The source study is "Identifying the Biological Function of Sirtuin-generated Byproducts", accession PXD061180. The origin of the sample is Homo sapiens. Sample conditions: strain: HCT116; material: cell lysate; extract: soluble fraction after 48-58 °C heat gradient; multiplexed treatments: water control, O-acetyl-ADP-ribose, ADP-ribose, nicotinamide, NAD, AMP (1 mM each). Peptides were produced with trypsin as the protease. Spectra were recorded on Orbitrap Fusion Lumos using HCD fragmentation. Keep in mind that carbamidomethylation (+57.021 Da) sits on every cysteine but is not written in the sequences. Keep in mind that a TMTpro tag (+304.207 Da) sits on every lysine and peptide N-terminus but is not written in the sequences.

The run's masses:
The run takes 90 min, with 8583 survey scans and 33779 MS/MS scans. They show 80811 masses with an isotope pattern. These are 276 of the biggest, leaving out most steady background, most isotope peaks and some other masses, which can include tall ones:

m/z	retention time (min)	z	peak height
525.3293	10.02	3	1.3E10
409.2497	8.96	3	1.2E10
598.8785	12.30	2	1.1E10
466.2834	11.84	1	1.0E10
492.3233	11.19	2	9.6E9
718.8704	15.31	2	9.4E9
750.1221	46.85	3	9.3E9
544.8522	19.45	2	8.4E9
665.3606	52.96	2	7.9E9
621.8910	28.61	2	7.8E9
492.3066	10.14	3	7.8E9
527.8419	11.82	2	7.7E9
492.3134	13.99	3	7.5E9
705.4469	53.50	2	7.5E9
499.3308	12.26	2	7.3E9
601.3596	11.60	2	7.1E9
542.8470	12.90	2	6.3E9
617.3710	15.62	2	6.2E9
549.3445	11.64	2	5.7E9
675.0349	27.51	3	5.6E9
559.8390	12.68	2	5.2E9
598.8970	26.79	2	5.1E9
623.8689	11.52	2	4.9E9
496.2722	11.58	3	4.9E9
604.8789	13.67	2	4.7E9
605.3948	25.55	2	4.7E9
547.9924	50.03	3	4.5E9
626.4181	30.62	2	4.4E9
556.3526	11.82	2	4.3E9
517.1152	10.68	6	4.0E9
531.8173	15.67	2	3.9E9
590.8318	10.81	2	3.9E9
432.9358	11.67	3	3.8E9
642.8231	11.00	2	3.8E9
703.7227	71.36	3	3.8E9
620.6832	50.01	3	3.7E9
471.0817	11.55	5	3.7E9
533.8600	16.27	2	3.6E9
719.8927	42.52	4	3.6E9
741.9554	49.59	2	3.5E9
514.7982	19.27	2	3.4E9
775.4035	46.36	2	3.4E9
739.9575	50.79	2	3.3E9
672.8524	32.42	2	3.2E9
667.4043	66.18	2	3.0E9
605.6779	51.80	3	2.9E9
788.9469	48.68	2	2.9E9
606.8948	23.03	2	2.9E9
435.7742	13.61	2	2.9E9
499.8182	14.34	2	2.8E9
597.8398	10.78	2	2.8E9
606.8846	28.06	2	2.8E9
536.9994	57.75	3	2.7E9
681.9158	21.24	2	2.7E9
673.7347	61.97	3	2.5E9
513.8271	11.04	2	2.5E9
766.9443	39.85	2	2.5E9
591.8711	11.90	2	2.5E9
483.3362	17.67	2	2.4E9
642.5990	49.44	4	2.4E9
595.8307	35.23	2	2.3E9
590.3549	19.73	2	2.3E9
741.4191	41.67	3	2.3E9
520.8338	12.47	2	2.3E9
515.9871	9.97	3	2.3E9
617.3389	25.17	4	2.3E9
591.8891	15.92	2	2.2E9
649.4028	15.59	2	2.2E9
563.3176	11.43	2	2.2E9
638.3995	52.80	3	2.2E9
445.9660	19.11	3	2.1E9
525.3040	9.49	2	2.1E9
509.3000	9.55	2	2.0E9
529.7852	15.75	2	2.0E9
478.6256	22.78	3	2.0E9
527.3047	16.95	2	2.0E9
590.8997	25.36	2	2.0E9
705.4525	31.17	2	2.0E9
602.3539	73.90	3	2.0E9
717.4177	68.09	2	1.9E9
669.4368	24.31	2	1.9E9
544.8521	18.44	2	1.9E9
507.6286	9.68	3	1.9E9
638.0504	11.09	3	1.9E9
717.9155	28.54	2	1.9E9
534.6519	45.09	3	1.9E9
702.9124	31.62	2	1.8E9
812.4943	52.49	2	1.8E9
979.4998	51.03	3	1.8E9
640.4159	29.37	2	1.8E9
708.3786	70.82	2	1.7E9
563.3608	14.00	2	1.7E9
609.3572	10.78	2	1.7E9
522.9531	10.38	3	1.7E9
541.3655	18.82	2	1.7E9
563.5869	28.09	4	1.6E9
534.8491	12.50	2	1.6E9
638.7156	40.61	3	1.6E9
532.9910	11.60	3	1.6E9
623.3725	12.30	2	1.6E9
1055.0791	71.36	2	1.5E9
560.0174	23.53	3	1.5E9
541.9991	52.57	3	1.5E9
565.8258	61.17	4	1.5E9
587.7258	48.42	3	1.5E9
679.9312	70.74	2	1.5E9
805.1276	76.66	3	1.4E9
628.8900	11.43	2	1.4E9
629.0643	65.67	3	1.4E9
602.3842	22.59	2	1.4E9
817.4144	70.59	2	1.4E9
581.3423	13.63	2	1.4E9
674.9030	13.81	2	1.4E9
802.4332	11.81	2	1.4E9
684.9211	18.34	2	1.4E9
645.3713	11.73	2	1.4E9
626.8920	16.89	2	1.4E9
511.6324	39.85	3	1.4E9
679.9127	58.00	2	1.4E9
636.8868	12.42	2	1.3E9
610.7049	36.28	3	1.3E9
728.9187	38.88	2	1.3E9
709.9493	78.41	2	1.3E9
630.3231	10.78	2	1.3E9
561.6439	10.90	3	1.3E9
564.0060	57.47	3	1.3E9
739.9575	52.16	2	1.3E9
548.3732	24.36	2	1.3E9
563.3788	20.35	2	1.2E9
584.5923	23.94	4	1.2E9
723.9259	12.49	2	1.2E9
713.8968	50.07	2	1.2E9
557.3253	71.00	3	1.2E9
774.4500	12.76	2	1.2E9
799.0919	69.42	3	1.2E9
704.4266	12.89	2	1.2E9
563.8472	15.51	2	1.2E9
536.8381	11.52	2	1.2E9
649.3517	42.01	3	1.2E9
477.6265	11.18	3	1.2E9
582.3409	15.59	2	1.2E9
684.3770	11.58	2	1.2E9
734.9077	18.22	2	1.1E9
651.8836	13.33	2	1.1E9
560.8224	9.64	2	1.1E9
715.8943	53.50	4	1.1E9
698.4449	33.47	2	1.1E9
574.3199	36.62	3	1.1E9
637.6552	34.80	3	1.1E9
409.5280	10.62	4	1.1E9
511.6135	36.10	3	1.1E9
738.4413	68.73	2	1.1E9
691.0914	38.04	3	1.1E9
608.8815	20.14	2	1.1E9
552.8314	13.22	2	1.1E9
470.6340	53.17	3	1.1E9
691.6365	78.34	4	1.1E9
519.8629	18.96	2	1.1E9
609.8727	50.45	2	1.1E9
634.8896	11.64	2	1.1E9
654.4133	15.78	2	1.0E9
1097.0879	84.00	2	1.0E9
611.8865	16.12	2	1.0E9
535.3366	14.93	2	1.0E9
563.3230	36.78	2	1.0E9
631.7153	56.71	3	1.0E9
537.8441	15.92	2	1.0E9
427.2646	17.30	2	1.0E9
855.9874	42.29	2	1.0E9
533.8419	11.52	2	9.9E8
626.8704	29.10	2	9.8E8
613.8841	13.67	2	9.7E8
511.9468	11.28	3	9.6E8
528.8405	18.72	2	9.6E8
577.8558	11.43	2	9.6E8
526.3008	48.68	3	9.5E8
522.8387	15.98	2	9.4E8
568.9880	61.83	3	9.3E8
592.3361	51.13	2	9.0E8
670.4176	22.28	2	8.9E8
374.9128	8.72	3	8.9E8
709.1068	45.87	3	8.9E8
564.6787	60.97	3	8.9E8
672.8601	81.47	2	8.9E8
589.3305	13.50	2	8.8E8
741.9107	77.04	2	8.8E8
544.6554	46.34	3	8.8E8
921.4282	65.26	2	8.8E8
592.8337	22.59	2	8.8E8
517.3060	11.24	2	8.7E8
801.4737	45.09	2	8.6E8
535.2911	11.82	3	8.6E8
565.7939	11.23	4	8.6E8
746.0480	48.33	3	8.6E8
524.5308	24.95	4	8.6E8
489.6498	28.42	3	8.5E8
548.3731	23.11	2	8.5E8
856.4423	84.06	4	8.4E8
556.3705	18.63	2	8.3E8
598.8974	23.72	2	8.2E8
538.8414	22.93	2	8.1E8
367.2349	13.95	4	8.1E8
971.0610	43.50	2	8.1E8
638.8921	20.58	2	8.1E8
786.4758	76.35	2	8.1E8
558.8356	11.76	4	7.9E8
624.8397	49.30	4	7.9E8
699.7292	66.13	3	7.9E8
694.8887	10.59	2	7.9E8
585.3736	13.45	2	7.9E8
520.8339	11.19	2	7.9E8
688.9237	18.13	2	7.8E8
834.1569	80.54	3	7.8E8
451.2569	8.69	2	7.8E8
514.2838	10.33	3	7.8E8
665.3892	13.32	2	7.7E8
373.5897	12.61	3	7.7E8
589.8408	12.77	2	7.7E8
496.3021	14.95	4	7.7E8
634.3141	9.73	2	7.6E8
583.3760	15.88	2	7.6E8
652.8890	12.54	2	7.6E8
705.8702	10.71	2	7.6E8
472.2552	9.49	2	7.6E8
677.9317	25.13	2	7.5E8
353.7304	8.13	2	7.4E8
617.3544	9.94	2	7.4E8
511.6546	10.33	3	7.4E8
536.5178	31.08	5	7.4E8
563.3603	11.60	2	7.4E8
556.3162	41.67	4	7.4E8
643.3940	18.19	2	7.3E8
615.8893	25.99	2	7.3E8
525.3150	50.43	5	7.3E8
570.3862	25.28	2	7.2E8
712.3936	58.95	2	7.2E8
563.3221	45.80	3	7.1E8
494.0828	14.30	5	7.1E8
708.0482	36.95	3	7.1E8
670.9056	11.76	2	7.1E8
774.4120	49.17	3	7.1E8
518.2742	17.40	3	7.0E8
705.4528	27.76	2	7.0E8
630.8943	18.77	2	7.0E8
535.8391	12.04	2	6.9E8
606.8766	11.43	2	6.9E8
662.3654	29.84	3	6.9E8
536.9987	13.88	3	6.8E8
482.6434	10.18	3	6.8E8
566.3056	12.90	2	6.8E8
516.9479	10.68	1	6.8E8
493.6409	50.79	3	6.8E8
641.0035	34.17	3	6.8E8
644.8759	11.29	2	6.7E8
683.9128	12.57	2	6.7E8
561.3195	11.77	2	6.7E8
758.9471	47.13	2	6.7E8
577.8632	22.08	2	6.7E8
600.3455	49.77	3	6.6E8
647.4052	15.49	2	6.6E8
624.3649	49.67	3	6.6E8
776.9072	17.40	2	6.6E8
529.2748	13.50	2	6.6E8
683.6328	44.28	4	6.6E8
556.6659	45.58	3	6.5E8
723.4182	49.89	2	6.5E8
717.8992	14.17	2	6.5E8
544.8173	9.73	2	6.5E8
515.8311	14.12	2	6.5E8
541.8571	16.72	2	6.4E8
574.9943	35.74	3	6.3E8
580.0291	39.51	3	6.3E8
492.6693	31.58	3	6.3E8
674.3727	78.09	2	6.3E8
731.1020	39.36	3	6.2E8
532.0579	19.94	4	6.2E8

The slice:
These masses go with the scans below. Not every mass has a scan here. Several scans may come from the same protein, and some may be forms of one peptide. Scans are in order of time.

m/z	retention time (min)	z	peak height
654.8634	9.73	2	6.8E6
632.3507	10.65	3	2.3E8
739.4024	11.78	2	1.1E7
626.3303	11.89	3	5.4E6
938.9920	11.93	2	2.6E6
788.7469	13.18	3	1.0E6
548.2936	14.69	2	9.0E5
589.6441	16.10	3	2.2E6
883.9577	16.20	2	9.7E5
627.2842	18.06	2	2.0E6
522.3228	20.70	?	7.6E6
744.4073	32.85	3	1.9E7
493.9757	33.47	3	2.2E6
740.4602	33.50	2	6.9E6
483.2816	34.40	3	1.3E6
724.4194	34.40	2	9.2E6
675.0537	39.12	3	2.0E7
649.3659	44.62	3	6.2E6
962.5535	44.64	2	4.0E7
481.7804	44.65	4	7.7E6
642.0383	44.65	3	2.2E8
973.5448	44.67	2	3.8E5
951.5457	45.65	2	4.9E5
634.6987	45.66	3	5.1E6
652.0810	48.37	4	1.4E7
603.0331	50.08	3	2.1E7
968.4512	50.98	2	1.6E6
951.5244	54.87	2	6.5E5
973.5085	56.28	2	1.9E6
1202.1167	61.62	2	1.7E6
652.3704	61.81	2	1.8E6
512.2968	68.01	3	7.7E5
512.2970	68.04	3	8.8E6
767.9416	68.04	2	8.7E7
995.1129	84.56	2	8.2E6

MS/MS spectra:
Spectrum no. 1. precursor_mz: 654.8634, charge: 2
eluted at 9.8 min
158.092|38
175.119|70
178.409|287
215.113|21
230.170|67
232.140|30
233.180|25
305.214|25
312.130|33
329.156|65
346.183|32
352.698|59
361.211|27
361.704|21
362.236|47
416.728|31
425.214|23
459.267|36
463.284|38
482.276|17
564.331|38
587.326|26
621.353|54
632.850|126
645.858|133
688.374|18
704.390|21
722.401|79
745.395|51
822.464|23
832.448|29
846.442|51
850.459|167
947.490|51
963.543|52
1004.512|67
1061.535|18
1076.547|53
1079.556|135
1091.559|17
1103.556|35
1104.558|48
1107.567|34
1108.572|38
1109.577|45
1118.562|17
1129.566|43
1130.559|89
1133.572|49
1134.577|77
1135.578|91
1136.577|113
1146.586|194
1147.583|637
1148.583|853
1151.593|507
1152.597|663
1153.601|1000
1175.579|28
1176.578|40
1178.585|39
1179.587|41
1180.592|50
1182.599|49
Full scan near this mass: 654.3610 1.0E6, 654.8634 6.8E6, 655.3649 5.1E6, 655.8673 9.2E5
Ion assignments:
175.119	y1 +R
232.140	y2 +G
346.183	y3 +N
459.267	y4 +L
587.326	y5 +Q
688.374	y6 +T
745.395	y7 +G
846.442	y8 +T
947.490	y9 +T
362.236	b1 +G
463.284	b2 +T
564.331	b3 +T
621.353	b4 +G
722.401	b5 +T
850.459	b6 +Q
963.543	b7 +L
158.092	y1-NH3
215.113	y2-NH3
329.156	y3-NH3
704.390	b5-H2O
832.448	b6-H2O
822.464	a6
645.858	p-H2O 2+
305.214	whole tag
Leading candidate: GTTGTQLNGR (very high, 99%)

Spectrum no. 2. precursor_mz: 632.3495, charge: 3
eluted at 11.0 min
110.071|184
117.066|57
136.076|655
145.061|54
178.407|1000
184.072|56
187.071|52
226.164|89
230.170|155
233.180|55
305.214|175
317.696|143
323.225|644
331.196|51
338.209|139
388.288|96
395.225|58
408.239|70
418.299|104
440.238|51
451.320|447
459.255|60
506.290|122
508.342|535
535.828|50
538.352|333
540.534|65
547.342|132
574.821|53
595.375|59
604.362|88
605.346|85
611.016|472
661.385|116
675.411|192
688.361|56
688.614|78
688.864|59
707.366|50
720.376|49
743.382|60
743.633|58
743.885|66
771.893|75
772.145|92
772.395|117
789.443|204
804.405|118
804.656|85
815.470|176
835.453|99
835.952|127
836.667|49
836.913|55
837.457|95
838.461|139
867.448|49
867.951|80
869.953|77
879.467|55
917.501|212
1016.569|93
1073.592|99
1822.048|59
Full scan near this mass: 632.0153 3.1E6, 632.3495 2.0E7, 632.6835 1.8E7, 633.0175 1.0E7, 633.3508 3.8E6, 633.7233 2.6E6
Ion assignments:
451.320	y1 +K
226.164	y1 2+
538.352	y2 +S
675.411	y3 +H
338.209	y3 2+
879.467	y5 +GM(ox)
440.238	y5 2+
418.299	b1 +L
547.342	b2 +E
604.362	b3 +G
661.385	b4 +G
789.443	b5 +Q
917.501	b6 +Q
1016.569	b7 +V
1073.592	b8 +G
815.470	y5-CH4SO
408.239	y5-CH4SO 2+
611.016	p-CH4SO 3+
110.071	immonium H
305.214	whole tag
Leading candidate: LEGGQQVGM(ox)HSK (very high, 99%)

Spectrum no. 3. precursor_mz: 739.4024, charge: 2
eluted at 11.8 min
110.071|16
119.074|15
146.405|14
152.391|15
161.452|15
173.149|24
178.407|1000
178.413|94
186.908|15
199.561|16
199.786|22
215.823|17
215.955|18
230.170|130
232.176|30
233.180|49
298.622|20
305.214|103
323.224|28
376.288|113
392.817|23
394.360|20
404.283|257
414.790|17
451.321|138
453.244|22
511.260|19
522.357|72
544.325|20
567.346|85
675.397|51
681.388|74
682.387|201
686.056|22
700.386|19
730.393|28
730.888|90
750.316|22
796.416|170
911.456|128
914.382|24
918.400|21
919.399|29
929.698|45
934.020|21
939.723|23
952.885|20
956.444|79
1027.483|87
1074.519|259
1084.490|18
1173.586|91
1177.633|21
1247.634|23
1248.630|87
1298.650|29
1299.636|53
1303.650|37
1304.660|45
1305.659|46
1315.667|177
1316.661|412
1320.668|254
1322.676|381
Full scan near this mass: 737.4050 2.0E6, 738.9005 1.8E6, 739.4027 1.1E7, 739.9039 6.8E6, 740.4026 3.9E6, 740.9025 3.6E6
Ion assignments:
451.321	y1 +K
522.357	y2 +A
682.387	y3 +C
911.456	y5 +ND
1074.519	y6 +Y
404.283	b1 +V
567.346	b2 +Y
681.388	b3 +N
796.416	b4 +D
956.444	b5 +C
1027.483	b6 +A
376.288	a1
730.393	p-H2O 2+
730.888	p-NH3 2+
305.214	whole tag
Leading candidate: VYNDCAK (very high, 99%)

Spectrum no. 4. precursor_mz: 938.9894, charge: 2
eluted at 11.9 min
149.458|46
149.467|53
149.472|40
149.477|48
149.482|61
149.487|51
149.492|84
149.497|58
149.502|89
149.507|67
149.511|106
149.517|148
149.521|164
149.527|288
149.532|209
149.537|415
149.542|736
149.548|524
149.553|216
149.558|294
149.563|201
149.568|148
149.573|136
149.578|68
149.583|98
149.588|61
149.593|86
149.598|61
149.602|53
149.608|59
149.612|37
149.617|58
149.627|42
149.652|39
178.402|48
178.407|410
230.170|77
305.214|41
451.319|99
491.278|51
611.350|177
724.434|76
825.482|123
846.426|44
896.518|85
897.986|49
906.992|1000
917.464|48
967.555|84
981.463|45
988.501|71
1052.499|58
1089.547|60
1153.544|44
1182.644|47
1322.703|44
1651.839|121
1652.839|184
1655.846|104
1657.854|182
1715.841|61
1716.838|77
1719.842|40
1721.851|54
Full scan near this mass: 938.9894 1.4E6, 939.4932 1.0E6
Ion assignments:
451.319	y1 +K
611.350	y2 +C
724.434	y3 +I
825.482	y4 +T
896.518	y5 +A
967.555	y6 +A
1182.644	y8 +SQ
491.278	b2 +GE
981.463	b7
1052.499	b8 +A
1153.544	b9 +T
1322.703	y10-CH4SO
846.426	b6-CH4SO
917.464	b7-CH4SO
988.501	b8-CH4SO
1089.547	b9-CH4SO
906.992	p-CH4SO 2+
305.214	whole tag
Leading candidate: GEGM(ox)SQAATICK (high, 90%)

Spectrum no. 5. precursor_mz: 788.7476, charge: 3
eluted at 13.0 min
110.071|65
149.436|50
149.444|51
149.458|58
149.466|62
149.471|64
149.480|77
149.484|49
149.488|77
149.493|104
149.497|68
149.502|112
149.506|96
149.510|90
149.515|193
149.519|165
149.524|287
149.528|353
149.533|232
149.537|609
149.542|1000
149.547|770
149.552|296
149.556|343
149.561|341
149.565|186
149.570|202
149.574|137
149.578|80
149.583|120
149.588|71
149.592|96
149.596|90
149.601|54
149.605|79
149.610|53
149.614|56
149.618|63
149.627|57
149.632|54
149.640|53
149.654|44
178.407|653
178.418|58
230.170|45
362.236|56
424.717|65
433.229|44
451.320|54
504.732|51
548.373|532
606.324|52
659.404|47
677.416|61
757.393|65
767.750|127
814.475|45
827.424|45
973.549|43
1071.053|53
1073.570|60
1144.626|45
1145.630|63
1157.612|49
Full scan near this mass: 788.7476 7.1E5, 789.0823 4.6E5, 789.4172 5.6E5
Ion assignments:
451.320	y1 +K
548.373	y2 +P
677.416	y3 +E
814.475	y4 +H
1144.626	y8
362.236	b1 +G
606.324	b3 +PM(ox)
659.404	y3-H2O
110.071	immonium H
1145.630	y8 13C
Leading candidate: GPM(ox)NQCLVATGTHEPK (high, 90%)

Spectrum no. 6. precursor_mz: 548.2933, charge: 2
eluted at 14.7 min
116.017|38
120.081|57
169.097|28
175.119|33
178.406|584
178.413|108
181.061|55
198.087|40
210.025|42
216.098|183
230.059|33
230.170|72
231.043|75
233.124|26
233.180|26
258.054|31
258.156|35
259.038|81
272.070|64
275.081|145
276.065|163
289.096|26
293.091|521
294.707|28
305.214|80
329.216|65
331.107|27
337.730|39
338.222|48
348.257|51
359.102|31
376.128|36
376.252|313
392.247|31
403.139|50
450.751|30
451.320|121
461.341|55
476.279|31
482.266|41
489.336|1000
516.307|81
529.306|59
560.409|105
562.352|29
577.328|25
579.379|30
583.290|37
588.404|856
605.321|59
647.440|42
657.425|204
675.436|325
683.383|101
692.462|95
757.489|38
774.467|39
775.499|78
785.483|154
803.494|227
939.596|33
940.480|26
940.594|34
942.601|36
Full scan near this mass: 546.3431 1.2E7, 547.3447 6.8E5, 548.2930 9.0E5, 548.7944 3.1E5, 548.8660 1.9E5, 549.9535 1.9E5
Ion assignments:
293.091	y2 +CN
376.252	b1 +A
489.336	b2 +L
588.404	b3 +V
675.436	b4 +S
803.494	b5 +Q
275.081	y2-H2O
276.065	y2-NH3
403.139	y3-H2O
657.425	b4-H2O
785.483	b5-H2O
348.257	a1
461.341	a2
560.409	a3
647.440	a4
775.499	a5
198.087	internal SQ-H2O
216.098	internal SQ
289.096	internal QC
376.128	internal SQC
305.214	whole tag
Leading candidate: ALVSQCN (high, 95%)

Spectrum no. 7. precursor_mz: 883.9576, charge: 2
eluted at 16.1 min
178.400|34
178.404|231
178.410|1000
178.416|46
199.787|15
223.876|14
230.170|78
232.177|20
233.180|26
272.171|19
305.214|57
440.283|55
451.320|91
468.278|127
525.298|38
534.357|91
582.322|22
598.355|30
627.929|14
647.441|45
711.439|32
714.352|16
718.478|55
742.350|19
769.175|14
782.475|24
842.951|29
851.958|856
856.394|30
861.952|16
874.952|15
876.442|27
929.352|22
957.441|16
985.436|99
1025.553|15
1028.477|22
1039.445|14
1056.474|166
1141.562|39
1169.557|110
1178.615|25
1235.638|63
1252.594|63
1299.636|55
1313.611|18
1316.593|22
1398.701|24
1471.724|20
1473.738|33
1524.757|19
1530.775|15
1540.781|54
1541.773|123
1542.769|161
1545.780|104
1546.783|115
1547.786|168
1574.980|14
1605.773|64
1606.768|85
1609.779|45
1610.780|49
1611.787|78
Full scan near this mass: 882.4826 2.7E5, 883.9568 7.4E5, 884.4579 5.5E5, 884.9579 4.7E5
Ion assignments:
451.320	y1 +K
598.355	y2 +M(ox)
711.439	y3 +L
782.475	y4 +A
1025.553	y6 +NE
1299.636	y9 +GGC
468.278	b1 +Y
525.298	b2 +G
582.322	b3 +G
742.350	b4 +C
856.394	b5 +N
985.436	b6 +E
1056.474	b7 +A
1169.557	b8 +L
1316.593	b9 +M(ox)
534.357	y2-CH4SO
647.441	y3-CH4SO
718.478	y4-CH4SO
1178.615	y8-CH4SO
1235.638	y9-CH4SO
1039.445	b7-NH3
1252.594	b9-CH4SO
440.283	a1
714.352	a4
957.441	a6
1028.477	a7
1141.562	a8
851.958	p-CH4SO 2+
874.952	p-H2O 2+
305.214	whole tag
Leading candidate: YGGCNEALM(ox)K (very high, 99%)

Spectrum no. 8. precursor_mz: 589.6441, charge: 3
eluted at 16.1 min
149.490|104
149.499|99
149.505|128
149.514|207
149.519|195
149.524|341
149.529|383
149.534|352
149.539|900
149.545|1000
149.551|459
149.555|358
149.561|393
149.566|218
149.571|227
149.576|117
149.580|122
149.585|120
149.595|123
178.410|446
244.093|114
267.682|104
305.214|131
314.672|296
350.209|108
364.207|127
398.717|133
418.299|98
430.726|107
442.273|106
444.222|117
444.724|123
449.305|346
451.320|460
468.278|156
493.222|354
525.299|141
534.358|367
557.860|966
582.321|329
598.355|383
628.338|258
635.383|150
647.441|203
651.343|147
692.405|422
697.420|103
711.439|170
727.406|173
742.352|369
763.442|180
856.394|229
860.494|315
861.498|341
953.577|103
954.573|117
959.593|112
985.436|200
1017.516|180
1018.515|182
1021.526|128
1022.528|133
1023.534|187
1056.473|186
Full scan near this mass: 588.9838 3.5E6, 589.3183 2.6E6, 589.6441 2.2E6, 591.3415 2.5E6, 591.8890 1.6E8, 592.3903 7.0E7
Same neutral mass as scan 7, at another charge and at about the same time. Shared peaks include scan 7's b3, b4, b5, b6, b7, y1, y2 and y3.
Ion assignments:
451.320	y1 +K
598.355	y2 +M(ox)
711.439	y3 +L
468.278	b1 +Y
525.299	b2 +G
582.321	b3 +G
742.352	b4 +C
856.394	b5 +N
985.436	b6 +E
1056.473	b7 +A
534.358	y2-CH4SO
647.441	y3-CH4SO
305.214	whole tag
Leading candidate: YGGCNEALM(ox)K (high, 90%)

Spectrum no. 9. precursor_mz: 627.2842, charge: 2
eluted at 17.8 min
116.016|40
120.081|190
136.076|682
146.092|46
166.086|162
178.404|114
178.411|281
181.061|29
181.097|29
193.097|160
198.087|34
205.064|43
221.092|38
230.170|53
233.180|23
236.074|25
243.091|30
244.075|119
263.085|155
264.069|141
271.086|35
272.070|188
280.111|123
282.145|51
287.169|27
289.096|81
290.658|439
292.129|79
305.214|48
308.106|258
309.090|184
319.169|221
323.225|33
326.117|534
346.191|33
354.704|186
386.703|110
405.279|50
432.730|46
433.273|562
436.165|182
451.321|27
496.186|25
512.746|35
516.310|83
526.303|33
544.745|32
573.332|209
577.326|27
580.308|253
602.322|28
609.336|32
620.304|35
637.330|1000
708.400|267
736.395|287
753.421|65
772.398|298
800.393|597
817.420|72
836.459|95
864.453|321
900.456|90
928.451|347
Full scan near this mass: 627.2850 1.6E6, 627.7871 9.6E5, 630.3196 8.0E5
Ion assignments:
166.086	y1 +F
326.117	y2 +C
433.273	b1 +Q
580.308	b2 +M(ox)
637.330	b3 +G
800.393	b4 +Y
928.451	b5 +Q
308.106	y2-H2O
436.165	y3-H2O
516.310	b2-CH4SO
573.332	b3-CH4SO
620.304	b3-NH3
736.395	b4-CH4SO
864.453	b5-CH4SO
405.279	a1
609.336	a3
772.398	a4
900.456	a5
193.097	internal GY-CO
205.064	internal M(ox)G
221.092	internal GY
289.096	internal QC
292.129	internal YQ
496.186	internal M(ox)GYQ
120.081	immonium F
136.076	immonium Y
305.214	whole tag
Leading candidate: QM(ox)GYQCF (very high, 99%)

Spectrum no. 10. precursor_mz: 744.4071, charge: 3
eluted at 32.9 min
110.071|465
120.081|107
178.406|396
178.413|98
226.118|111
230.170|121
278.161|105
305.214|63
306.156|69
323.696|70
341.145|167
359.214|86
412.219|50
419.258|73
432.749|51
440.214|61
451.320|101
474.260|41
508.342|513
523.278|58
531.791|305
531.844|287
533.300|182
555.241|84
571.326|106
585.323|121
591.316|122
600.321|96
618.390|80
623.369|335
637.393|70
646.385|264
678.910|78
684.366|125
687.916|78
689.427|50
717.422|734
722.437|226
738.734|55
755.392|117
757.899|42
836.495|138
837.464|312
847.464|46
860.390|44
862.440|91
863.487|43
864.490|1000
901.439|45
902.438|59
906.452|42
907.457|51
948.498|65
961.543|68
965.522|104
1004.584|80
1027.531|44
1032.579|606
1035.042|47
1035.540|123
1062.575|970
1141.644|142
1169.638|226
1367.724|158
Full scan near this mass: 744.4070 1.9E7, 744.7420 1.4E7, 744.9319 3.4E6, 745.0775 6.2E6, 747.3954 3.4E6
Ion assignments:
451.320	y1 +K
508.342	y2 +G
623.369	y3 +D
722.437	y4 +V
837.464	y5 +D
965.522	y6 +Q
1062.575	y7 +P
531.791	y7 2+
600.321	y8 2+ +H
1367.724	y10 +PA
684.366	y10 2+
757.899	y11 2+ +F
419.258	b1 +N
533.300	b2 +N
646.385	b3 +L
717.422	b4 +A
864.490	b5 +F
961.543	b6 +P
1032.579	b7 +A
1169.638	b8 +H
585.323	b8 2+
755.392	b11 2+ +PQD
862.440	b13 2+ +VD
948.498	y6-NH3
474.260	y6-H2O 2+
523.278	y7-NH3 2+
591.316	y8-H2O 2+
847.464	b5-NH3
618.390	a3
689.427	a4
836.495	a5
1004.584	a7
1141.644	a8
738.734	p-NH3 3+
226.118	internal PQ
306.156	internal PAH
341.145	internal PQD
440.214	internal PQDV
555.241	internal PQDVD
110.071	immonium H
120.081	immonium F
305.214	whole tag
Leading candidate: NNLAFPAHPQDVDGK (very high, 99%)

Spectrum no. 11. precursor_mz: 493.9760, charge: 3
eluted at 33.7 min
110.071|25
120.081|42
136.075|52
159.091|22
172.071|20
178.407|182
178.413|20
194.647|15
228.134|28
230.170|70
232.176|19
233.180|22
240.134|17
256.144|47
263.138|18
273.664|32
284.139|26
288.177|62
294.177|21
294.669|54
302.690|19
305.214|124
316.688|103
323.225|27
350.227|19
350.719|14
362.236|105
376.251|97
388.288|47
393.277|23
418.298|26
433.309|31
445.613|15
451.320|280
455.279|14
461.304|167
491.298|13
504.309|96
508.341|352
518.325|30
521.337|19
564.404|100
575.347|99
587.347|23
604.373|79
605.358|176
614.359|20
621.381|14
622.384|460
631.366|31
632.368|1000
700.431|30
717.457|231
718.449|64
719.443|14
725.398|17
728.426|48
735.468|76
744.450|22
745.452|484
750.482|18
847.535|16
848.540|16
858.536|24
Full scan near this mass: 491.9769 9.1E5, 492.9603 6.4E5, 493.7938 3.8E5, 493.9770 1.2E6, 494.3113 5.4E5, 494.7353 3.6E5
Ion assignments:
451.320	y1 +K
508.341	y2 +G
622.384	y3 +N
735.468	y4 +I
362.236	b1 +G
461.304	b2 +V
575.347	b3 +N
632.368	b4 +G
745.452	b5 +L
858.536	b6 +I
604.373	y3-H2O
605.358	y3-NH3
717.457	y4-H2O
614.359	b4-H2O
728.426	b5-NH3
433.309	a2
172.071	internal NG
228.134	internal IN
305.214	whole tag
Leading candidate: GVNGLINGK (very high, 99%)

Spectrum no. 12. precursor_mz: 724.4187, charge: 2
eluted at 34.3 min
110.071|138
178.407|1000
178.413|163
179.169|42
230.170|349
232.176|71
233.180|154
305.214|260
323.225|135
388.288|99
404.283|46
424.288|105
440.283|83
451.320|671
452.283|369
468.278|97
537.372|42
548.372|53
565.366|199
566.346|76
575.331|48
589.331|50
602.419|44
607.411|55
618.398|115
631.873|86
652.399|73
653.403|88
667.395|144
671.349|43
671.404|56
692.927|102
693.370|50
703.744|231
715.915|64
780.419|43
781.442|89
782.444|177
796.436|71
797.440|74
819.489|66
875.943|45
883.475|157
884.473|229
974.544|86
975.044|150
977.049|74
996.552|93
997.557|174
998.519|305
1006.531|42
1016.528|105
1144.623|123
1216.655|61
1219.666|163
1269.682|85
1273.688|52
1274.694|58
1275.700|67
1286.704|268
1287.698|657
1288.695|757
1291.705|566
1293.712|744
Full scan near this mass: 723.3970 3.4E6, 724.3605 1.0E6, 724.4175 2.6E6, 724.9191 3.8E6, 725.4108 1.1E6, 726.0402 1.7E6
Ion assignments:
451.320	y1 +K
566.346	y2 +D
667.395	y3 +T
796.436	y4 +E
883.475	y5 +S
996.552	y6 +L
452.283	b1 +F
565.366	b2 +L
652.399	b3 +S
781.442	b4 +E
424.288	a1
537.372	a2
305.214	whole tag
Leading candidate: FLSETDK (very high, 99%)

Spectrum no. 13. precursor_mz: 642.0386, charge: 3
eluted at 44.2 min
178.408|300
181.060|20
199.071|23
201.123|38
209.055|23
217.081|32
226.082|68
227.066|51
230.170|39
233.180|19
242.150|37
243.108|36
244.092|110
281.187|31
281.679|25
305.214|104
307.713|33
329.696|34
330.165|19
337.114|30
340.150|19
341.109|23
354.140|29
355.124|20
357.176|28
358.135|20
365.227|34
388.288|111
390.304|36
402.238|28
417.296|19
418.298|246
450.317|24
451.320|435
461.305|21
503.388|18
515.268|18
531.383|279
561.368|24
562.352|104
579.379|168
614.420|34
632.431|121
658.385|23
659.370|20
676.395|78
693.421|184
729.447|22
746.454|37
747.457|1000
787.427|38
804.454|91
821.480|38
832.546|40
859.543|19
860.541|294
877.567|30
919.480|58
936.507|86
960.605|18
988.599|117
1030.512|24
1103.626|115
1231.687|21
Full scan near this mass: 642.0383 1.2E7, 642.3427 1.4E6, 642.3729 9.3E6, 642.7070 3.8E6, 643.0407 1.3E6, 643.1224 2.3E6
Ion assignments:
451.320	y1 +K
579.379	y2 +Q
693.421	y3 +N
821.480	y4 +Q
936.507	y5 +D
418.298	b1 +L
531.383	b2 +I
632.431	b3 +T
747.457	b4 +D
860.541	b5 +L
988.599	b6 +Q
1103.626	b7 +D
1231.687	b8 +Q
561.368	y2-H2O
562.352	y2-NH3
281.679	y2-NH3 2+
676.395	y3-NH3
804.454	y4-NH3
919.480	y5-NH3
614.420	b3-H2O
729.447	b4-H2O
390.304	a1
503.388	a2
832.546	a5
960.605	a6
199.071	internal TD-H2O
217.081	internal TD
242.150	internal LQ
243.108	internal QN
244.092	internal QD
330.165	internal ITD
357.176	internal DLQ
358.135	internal DQN
305.214	whole tag
Leading candidate: LITDLQDQNQK (very high, 99%)

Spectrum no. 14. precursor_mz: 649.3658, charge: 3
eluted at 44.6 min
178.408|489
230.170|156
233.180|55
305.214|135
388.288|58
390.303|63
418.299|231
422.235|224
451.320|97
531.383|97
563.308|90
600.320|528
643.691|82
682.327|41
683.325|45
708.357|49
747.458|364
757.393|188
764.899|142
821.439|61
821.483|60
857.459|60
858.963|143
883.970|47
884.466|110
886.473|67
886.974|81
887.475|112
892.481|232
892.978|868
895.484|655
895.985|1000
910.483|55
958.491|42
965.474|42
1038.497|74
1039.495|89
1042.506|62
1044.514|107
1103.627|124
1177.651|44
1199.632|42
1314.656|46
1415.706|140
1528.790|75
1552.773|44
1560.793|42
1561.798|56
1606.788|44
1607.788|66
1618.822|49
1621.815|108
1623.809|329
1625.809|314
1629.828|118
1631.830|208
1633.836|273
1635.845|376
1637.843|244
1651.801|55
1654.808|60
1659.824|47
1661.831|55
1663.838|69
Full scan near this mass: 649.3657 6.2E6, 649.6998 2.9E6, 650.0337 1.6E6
Relative to scan 13, this peptide measures about 21.98 Da heavier. Recurring here: that scan's b1, b2, b4, y1 and y4. Shifted by that mass: that scan's y5 to 958.491.
Ion assignments:
451.320	y1 +K
821.483	y4 +QNQ
958.491	y5 +D(na)
1199.632	y7 +LQ
600.320	y7 2+
1314.656	y8 +D
1415.706	y9 +T
708.357	y9 2+
1528.790	y10 +I
764.899	y10 2+
418.299	b1 +L
531.383	b2 +I
747.458	b4 +TD
390.303	a1
643.691	p-NH3 3+
305.214	whole tag
Leading candidate: LITDLQDQNQK with a sodium ion in place of a proton (+21.982 Da); the site is not settled (high, 90%)

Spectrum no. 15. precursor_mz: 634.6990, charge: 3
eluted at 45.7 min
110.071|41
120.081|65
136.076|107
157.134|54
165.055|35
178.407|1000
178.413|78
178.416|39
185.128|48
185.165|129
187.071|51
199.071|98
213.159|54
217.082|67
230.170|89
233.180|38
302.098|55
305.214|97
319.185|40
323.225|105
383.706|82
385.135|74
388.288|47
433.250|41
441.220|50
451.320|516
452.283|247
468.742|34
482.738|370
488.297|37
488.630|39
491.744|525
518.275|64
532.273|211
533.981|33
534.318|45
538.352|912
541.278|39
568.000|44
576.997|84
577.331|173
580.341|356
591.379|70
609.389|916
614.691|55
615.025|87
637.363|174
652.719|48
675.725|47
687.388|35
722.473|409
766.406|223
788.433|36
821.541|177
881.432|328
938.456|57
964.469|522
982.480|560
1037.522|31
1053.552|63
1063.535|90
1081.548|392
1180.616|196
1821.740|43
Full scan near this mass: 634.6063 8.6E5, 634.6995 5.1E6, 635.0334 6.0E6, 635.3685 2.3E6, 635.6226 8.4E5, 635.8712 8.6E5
Ion assignments:
451.320	y1 +K
538.352	y2 +S
609.389	y3 +A
722.473	y4 +I
821.541	y5 +V
452.283	b1 +F
580.341	b2 +Q
637.363	b3 +G
766.406	b4 +E
881.432	b5 +D
982.480	b6 +T
1081.548	b7 +V
1180.616	b8 +V
591.379	y3-H2O
964.469	b6-H2O
1063.535	b7-H2O
1053.552	a7
157.134	internal IA-CO
185.128	internal IA
185.165	internal VI-CO
187.071	internal GE
199.071	internal DT-H2O
213.159	internal VI
217.082	internal DT
302.098	internal GED
120.081	immonium F
305.214	whole tag
Leading candidate: FQGEDTVVIASK (very high, 99%)

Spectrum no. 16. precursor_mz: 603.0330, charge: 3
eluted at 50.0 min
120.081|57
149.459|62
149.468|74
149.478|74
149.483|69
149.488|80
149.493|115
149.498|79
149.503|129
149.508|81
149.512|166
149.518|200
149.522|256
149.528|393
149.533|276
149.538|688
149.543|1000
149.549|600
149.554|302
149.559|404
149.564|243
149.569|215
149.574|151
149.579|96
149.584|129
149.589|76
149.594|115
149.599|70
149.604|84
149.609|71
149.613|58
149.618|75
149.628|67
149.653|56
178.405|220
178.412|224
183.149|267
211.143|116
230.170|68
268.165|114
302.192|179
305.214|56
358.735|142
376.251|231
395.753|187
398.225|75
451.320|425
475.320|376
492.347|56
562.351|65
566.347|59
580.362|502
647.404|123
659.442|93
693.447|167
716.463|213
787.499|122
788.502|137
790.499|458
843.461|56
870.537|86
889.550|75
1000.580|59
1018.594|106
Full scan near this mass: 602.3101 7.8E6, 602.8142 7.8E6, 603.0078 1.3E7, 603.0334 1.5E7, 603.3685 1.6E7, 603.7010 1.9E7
Ion assignments:
451.320	y1 +K
580.362	y2 +E
693.447	y3 +L
790.499	y4 +P
395.753	y4 2+
376.251	b1 +A
475.320	b2 +V
716.463	b4 +QL
787.499	b5 +A
562.351	y2-H2O
870.537	b6-H2O
305.214	whole tag
Leading candidate: AVQLATEPLEK (very high, 99%)

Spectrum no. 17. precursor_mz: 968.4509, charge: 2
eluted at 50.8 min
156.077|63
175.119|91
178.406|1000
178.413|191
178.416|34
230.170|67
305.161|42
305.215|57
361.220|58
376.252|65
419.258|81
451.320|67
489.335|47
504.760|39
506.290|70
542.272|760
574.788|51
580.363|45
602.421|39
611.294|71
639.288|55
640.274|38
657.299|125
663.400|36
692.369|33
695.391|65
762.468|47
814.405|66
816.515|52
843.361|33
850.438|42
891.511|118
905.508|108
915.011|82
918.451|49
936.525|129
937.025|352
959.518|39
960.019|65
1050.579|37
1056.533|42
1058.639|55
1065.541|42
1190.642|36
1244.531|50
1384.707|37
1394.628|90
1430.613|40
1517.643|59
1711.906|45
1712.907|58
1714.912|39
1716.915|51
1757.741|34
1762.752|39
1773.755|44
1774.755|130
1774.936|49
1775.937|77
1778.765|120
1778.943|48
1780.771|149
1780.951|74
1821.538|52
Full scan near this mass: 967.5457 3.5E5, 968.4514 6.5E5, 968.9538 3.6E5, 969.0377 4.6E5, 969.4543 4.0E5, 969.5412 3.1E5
Ion assignments:
175.119	y1 +R
542.272	y4 +GYF
657.299	y5 +N(deam)
843.361	y7 +GE
1244.531	y11
1430.613	y12 +W
1517.643	y13 +S
419.258	b1 +N
506.290	b2 +S
692.369	b3 +W
850.438	b5 +GT
1394.628	b10
305.161	y2-NH3
640.274	y5-NH3
305.215	whole tag
Leading candidate: NSWGTGWGEN(deam)GYFR (very high, 99%)

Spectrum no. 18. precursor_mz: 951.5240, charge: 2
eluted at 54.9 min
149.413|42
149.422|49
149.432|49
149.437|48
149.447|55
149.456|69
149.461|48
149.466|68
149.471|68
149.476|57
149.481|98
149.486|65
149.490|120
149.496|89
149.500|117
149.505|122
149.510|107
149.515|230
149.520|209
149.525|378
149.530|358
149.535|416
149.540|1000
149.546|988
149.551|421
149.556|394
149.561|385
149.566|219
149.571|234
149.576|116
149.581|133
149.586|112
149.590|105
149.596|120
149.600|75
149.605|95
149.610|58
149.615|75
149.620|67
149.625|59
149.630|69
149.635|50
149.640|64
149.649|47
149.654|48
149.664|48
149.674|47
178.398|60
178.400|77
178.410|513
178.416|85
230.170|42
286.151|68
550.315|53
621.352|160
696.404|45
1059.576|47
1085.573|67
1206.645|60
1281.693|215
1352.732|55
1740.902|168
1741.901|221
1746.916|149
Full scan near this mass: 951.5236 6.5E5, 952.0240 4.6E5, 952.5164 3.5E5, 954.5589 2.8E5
Ion assignments:
286.151	y2 +E(-h2o)R
696.404	y6
1085.573	y11
1281.693	y13 +PV
1352.732	y14 +A
550.315	b3 +GST
621.352	b4 +A
1059.576	b10
1206.645	b11 +F
Leading candidate: GSTAPVGGGAFPTIVE(-h2o)R (very low, 25%) or GSTAPVGGGAFPT(-h2o)IVER (very low, 10%) or none of these (moderate, 65%)
Localization is not certain.

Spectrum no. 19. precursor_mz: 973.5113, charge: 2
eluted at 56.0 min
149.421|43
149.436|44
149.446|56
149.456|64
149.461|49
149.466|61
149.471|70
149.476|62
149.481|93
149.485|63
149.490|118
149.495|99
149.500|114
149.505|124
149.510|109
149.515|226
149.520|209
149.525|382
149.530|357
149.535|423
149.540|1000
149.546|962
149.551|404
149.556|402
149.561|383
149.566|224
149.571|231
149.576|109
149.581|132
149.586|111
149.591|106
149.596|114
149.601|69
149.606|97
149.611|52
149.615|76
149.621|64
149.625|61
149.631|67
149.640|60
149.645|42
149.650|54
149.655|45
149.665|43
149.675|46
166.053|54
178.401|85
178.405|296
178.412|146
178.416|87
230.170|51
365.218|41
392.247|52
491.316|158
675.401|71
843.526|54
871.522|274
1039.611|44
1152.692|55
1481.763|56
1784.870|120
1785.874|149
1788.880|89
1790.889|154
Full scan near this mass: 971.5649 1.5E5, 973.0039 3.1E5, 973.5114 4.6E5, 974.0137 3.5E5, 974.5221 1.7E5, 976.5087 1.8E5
Ion assignments: nothing assigned
Leading candidate: CFGLIESSTLEQTR isolated at M+1 (low, 60%) or none of these (low, 40%)

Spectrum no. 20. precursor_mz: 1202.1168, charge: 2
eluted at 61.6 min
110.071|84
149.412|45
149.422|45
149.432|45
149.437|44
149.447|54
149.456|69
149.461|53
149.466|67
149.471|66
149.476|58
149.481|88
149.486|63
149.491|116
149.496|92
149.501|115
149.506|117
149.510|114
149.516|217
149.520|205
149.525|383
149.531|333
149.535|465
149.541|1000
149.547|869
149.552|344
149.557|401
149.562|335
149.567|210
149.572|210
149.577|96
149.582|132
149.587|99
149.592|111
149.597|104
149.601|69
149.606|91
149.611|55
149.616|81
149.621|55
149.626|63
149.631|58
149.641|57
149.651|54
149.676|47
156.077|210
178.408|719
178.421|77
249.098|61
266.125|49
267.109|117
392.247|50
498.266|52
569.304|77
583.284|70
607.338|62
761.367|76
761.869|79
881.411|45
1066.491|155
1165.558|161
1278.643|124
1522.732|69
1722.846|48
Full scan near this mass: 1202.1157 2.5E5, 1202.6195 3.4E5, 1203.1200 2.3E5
Ion assignments:
156.077	y1 +H
498.266	y4 +TLQ
569.304	y5 +A
392.247	b1 +S
607.338	b3 +SQ
881.411	b5 +CN
1066.491	b7 +GQ
1165.558	b8 +V
1278.643	b9 +L
266.125	y2-H2O
267.109	y2-NH3
110.071	immonium H
Leading candidate: SSQCNGQVLNESLIATLQH (high, 90%)

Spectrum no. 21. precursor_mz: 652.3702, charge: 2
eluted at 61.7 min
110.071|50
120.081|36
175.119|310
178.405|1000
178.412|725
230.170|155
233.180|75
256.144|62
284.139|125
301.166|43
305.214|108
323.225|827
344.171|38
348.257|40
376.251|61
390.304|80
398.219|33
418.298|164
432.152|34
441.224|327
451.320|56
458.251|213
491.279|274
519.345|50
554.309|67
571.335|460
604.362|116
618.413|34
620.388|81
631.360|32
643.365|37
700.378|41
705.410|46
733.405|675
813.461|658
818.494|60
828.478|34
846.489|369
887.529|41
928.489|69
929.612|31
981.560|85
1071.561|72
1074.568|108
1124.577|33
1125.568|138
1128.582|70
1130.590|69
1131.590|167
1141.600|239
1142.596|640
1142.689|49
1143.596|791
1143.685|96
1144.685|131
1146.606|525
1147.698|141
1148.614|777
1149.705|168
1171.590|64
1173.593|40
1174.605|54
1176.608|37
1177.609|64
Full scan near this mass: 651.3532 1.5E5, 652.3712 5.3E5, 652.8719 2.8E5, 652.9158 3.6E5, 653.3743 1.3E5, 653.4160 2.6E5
Ion assignments:
175.119	y1 +R
458.251	y3 +PW
571.335	y4 +L
700.378	y5 +E
813.461	y6 +L
928.489	y7 +D
376.251	b1 +A
491.279	b2 +D
604.362	b3 +L
733.405	b4 +E
846.489	b5 +L
344.171	y2-NH3
441.224	y3-NH3
554.309	y4-NH3
828.478	b5-H2O
348.257	a1
705.410	a4
818.494	a5
643.365	p-H2O 2+
305.214	whole tag
Leading candidate: ADLELPWR (very high, 99%)

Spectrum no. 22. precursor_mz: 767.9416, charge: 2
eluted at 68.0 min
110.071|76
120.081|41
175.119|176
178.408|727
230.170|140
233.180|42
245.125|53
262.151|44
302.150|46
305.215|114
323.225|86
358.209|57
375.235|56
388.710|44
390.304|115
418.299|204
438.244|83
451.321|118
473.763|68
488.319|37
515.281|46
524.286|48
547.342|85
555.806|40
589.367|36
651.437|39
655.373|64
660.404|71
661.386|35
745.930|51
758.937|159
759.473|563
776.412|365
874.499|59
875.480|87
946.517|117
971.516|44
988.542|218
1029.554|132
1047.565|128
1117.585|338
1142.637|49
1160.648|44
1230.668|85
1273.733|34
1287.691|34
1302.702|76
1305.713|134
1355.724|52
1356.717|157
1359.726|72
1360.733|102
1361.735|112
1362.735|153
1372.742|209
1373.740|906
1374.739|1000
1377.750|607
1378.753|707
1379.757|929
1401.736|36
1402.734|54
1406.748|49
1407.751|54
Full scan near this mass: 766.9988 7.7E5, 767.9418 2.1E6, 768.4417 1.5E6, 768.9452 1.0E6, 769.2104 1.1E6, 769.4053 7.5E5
Ion assignments:
175.119	y1 +R
262.151	y2 +S
375.235	y3 +L
488.319	y4 +I
589.367	y5 +T
660.404	y6 +A
759.473	y7 +V
874.499	y8 +D
988.542	y9 +N
1117.585	y10 +E
418.299	b1 +I
547.342	b2 +E
661.386	b3 +N
776.412	b4 +D
875.480	b5 +V
946.517	b6 +A
1047.565	b7 +T
1160.648	b8 +I
1273.733	b9 +L
245.125	y2-NH3
358.209	y3-NH3
971.516	y9-NH3
1029.554	b7-H2O
1142.637	b8-H2O
390.304	a1
758.937	p-H2O 2+
305.215	whole tag
Leading candidate: IENDVATILSR (very high, 99%)

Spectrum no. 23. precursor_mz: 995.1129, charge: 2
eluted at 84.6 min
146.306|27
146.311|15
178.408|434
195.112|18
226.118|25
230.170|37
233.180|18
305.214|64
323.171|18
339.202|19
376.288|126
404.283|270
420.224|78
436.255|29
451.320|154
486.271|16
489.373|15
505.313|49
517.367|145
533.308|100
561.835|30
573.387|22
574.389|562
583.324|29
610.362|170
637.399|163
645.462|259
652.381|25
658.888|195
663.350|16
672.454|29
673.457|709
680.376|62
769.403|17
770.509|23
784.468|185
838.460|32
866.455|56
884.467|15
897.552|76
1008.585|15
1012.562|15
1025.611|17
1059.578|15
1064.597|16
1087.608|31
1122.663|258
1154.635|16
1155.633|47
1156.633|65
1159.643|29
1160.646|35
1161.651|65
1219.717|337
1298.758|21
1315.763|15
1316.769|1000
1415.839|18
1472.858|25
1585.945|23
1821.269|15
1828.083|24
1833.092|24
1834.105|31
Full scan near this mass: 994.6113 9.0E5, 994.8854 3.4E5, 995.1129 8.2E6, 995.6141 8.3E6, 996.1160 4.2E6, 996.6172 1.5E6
Ion assignments:
451.320	y1 +K
637.399	y2 +W
784.468	y3 +F
897.552	y4 +I
1025.611	y5 +Q
1122.663	y6 +P
561.835	y6 2+
1219.717	y7 +P
610.362	y7 2+
1316.769	y8 +P
658.888	y8 2+
1415.839	y9 +V
1472.858	y10 +G
1585.945	y11 +L
404.283	b1 +V
517.367	b2 +L
574.389	b3 +G
673.457	b4 +V
770.509	b5 +P
1008.585	y5-NH3
376.288	a1
489.373	a2
645.462	a4
195.112	internal PP
226.118	internal PQ
323.171	internal PPQ
339.202	internal PQI
420.224	internal PPPQ
436.255	internal PPQI
486.271	internal PQIF
533.308	internal PPPQI
583.324	internal PPQIF
680.376	internal PPPQIF
769.403	internal PPQIFW
305.214	whole tag
Leading candidate: VLGVPPPQIFWK (very high, 99%)

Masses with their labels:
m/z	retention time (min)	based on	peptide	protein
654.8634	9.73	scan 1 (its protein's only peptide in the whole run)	GTTGTQLNGR	LSM14B (rests on one peptide)
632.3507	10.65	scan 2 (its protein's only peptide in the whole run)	LEGGQQVGM(ox)HSK	NEK9 (rests on one peptide)
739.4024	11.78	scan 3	VYNDCAK	KIF5B
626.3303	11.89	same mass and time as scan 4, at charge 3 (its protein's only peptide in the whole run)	GEGM(ox)SQAATICK	FAH (rests on one peptide)
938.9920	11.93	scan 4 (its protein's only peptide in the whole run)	GEGM(ox)SQAATICK	FAH (rests on one peptide)
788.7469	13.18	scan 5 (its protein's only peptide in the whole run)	GPM(ox)NQCLVATGTHEPK	PLAUR (rests on one peptide)
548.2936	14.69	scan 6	ALVSQCN	CARS1
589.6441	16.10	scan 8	YGGCNEALM(ox)K	CTSC
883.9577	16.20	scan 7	YGGCNEALM(ox)K	CTSC
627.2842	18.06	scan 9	QM(ox)GYQCF	EIF3I
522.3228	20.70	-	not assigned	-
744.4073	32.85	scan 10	NNLAFPAHPQDVDGK	NHSL1
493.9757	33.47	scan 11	GVNGLINGK	PALLD
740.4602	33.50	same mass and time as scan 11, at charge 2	GVNGLINGK	PALLD
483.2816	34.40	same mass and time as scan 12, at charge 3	FLSETDK	CARS1
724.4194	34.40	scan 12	FLSETDK	CARS1
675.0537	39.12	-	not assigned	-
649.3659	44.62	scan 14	LITDLQDQNQK plus a sodium ion in place of a proton (+21.982 Da), site not determined	KIF5B
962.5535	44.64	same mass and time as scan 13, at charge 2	LITDLQDQNQK	KIF5B
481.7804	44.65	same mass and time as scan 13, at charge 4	LITDLQDQNQK	KIF5B
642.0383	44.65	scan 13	LITDLQDQNQK	KIF5B
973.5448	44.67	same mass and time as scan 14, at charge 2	LITDLQDQNQK + a sodium ion in place of a proton (+21.982 Da) (site open)	KIF5B
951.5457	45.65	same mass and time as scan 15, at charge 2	FQGEDTVVIASK	KIF5B
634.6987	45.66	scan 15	FQGEDTVVIASK	KIF5B
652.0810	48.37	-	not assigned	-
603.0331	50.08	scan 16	AVQLATEPLEK	CARS1
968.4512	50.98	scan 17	NSWGTGWGEN(deam)GYFR	CTSC
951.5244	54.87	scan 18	GSTAPVGGGAFPTIVE(-h2o)R (only a guess)	PDIA6, if the peptide is right
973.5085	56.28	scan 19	CFGLIESSTLEQTR isolated at M+1 (uncertain)	PSME4, if the peptide is right
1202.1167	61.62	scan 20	SSQCNGQVLNESLIATLQH	NHSL1
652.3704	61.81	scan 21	ADLELPWR	PSME4
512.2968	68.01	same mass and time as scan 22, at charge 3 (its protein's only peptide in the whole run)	IENDVATILSR	WASF1 (rests on one peptide)
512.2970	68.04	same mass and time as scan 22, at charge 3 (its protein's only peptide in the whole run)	IENDVATILSR	WASF1 (rests on one peptide)
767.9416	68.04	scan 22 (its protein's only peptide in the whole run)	IENDVATILSR	WASF1 (rests on one peptide)
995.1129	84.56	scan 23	VLGVPPPQIFWK	PALLD

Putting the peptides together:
- Scans 3, 13, 14 and 15: 3 peptides of Kinesin-1 heavy chain (KIF5B, P33176). These scans cover residues 33-44, 61-67 and 729-739 of its 963 residues.
- Scans 6, 12 and 16: 3 peptides of Cysteine--tRNA ligase, cytoplasmic (CARS1, P49589). These scans cover residues 158-168, 520-526 and 691-697 of its 748 residues.
- Scans 7, 8 and 17: 2 peptides of Dipeptidyl peptidase 1 (CTSC, P53634). These scans cover residues 352-361 and 427-440 of its 463 residues.
- Scans 10 and 20: 2 peptides of NHS-like protein 1 (NHSL1, Q5SYE7). These scans cover residues 526-540 and 692-710 of its 1610 residues.
- Scans 11 and 23: 2 peptides of Palladin (PALLD, Q8WX93). These scans cover residues 618-626 and 1257-1268 of its 1383 residues.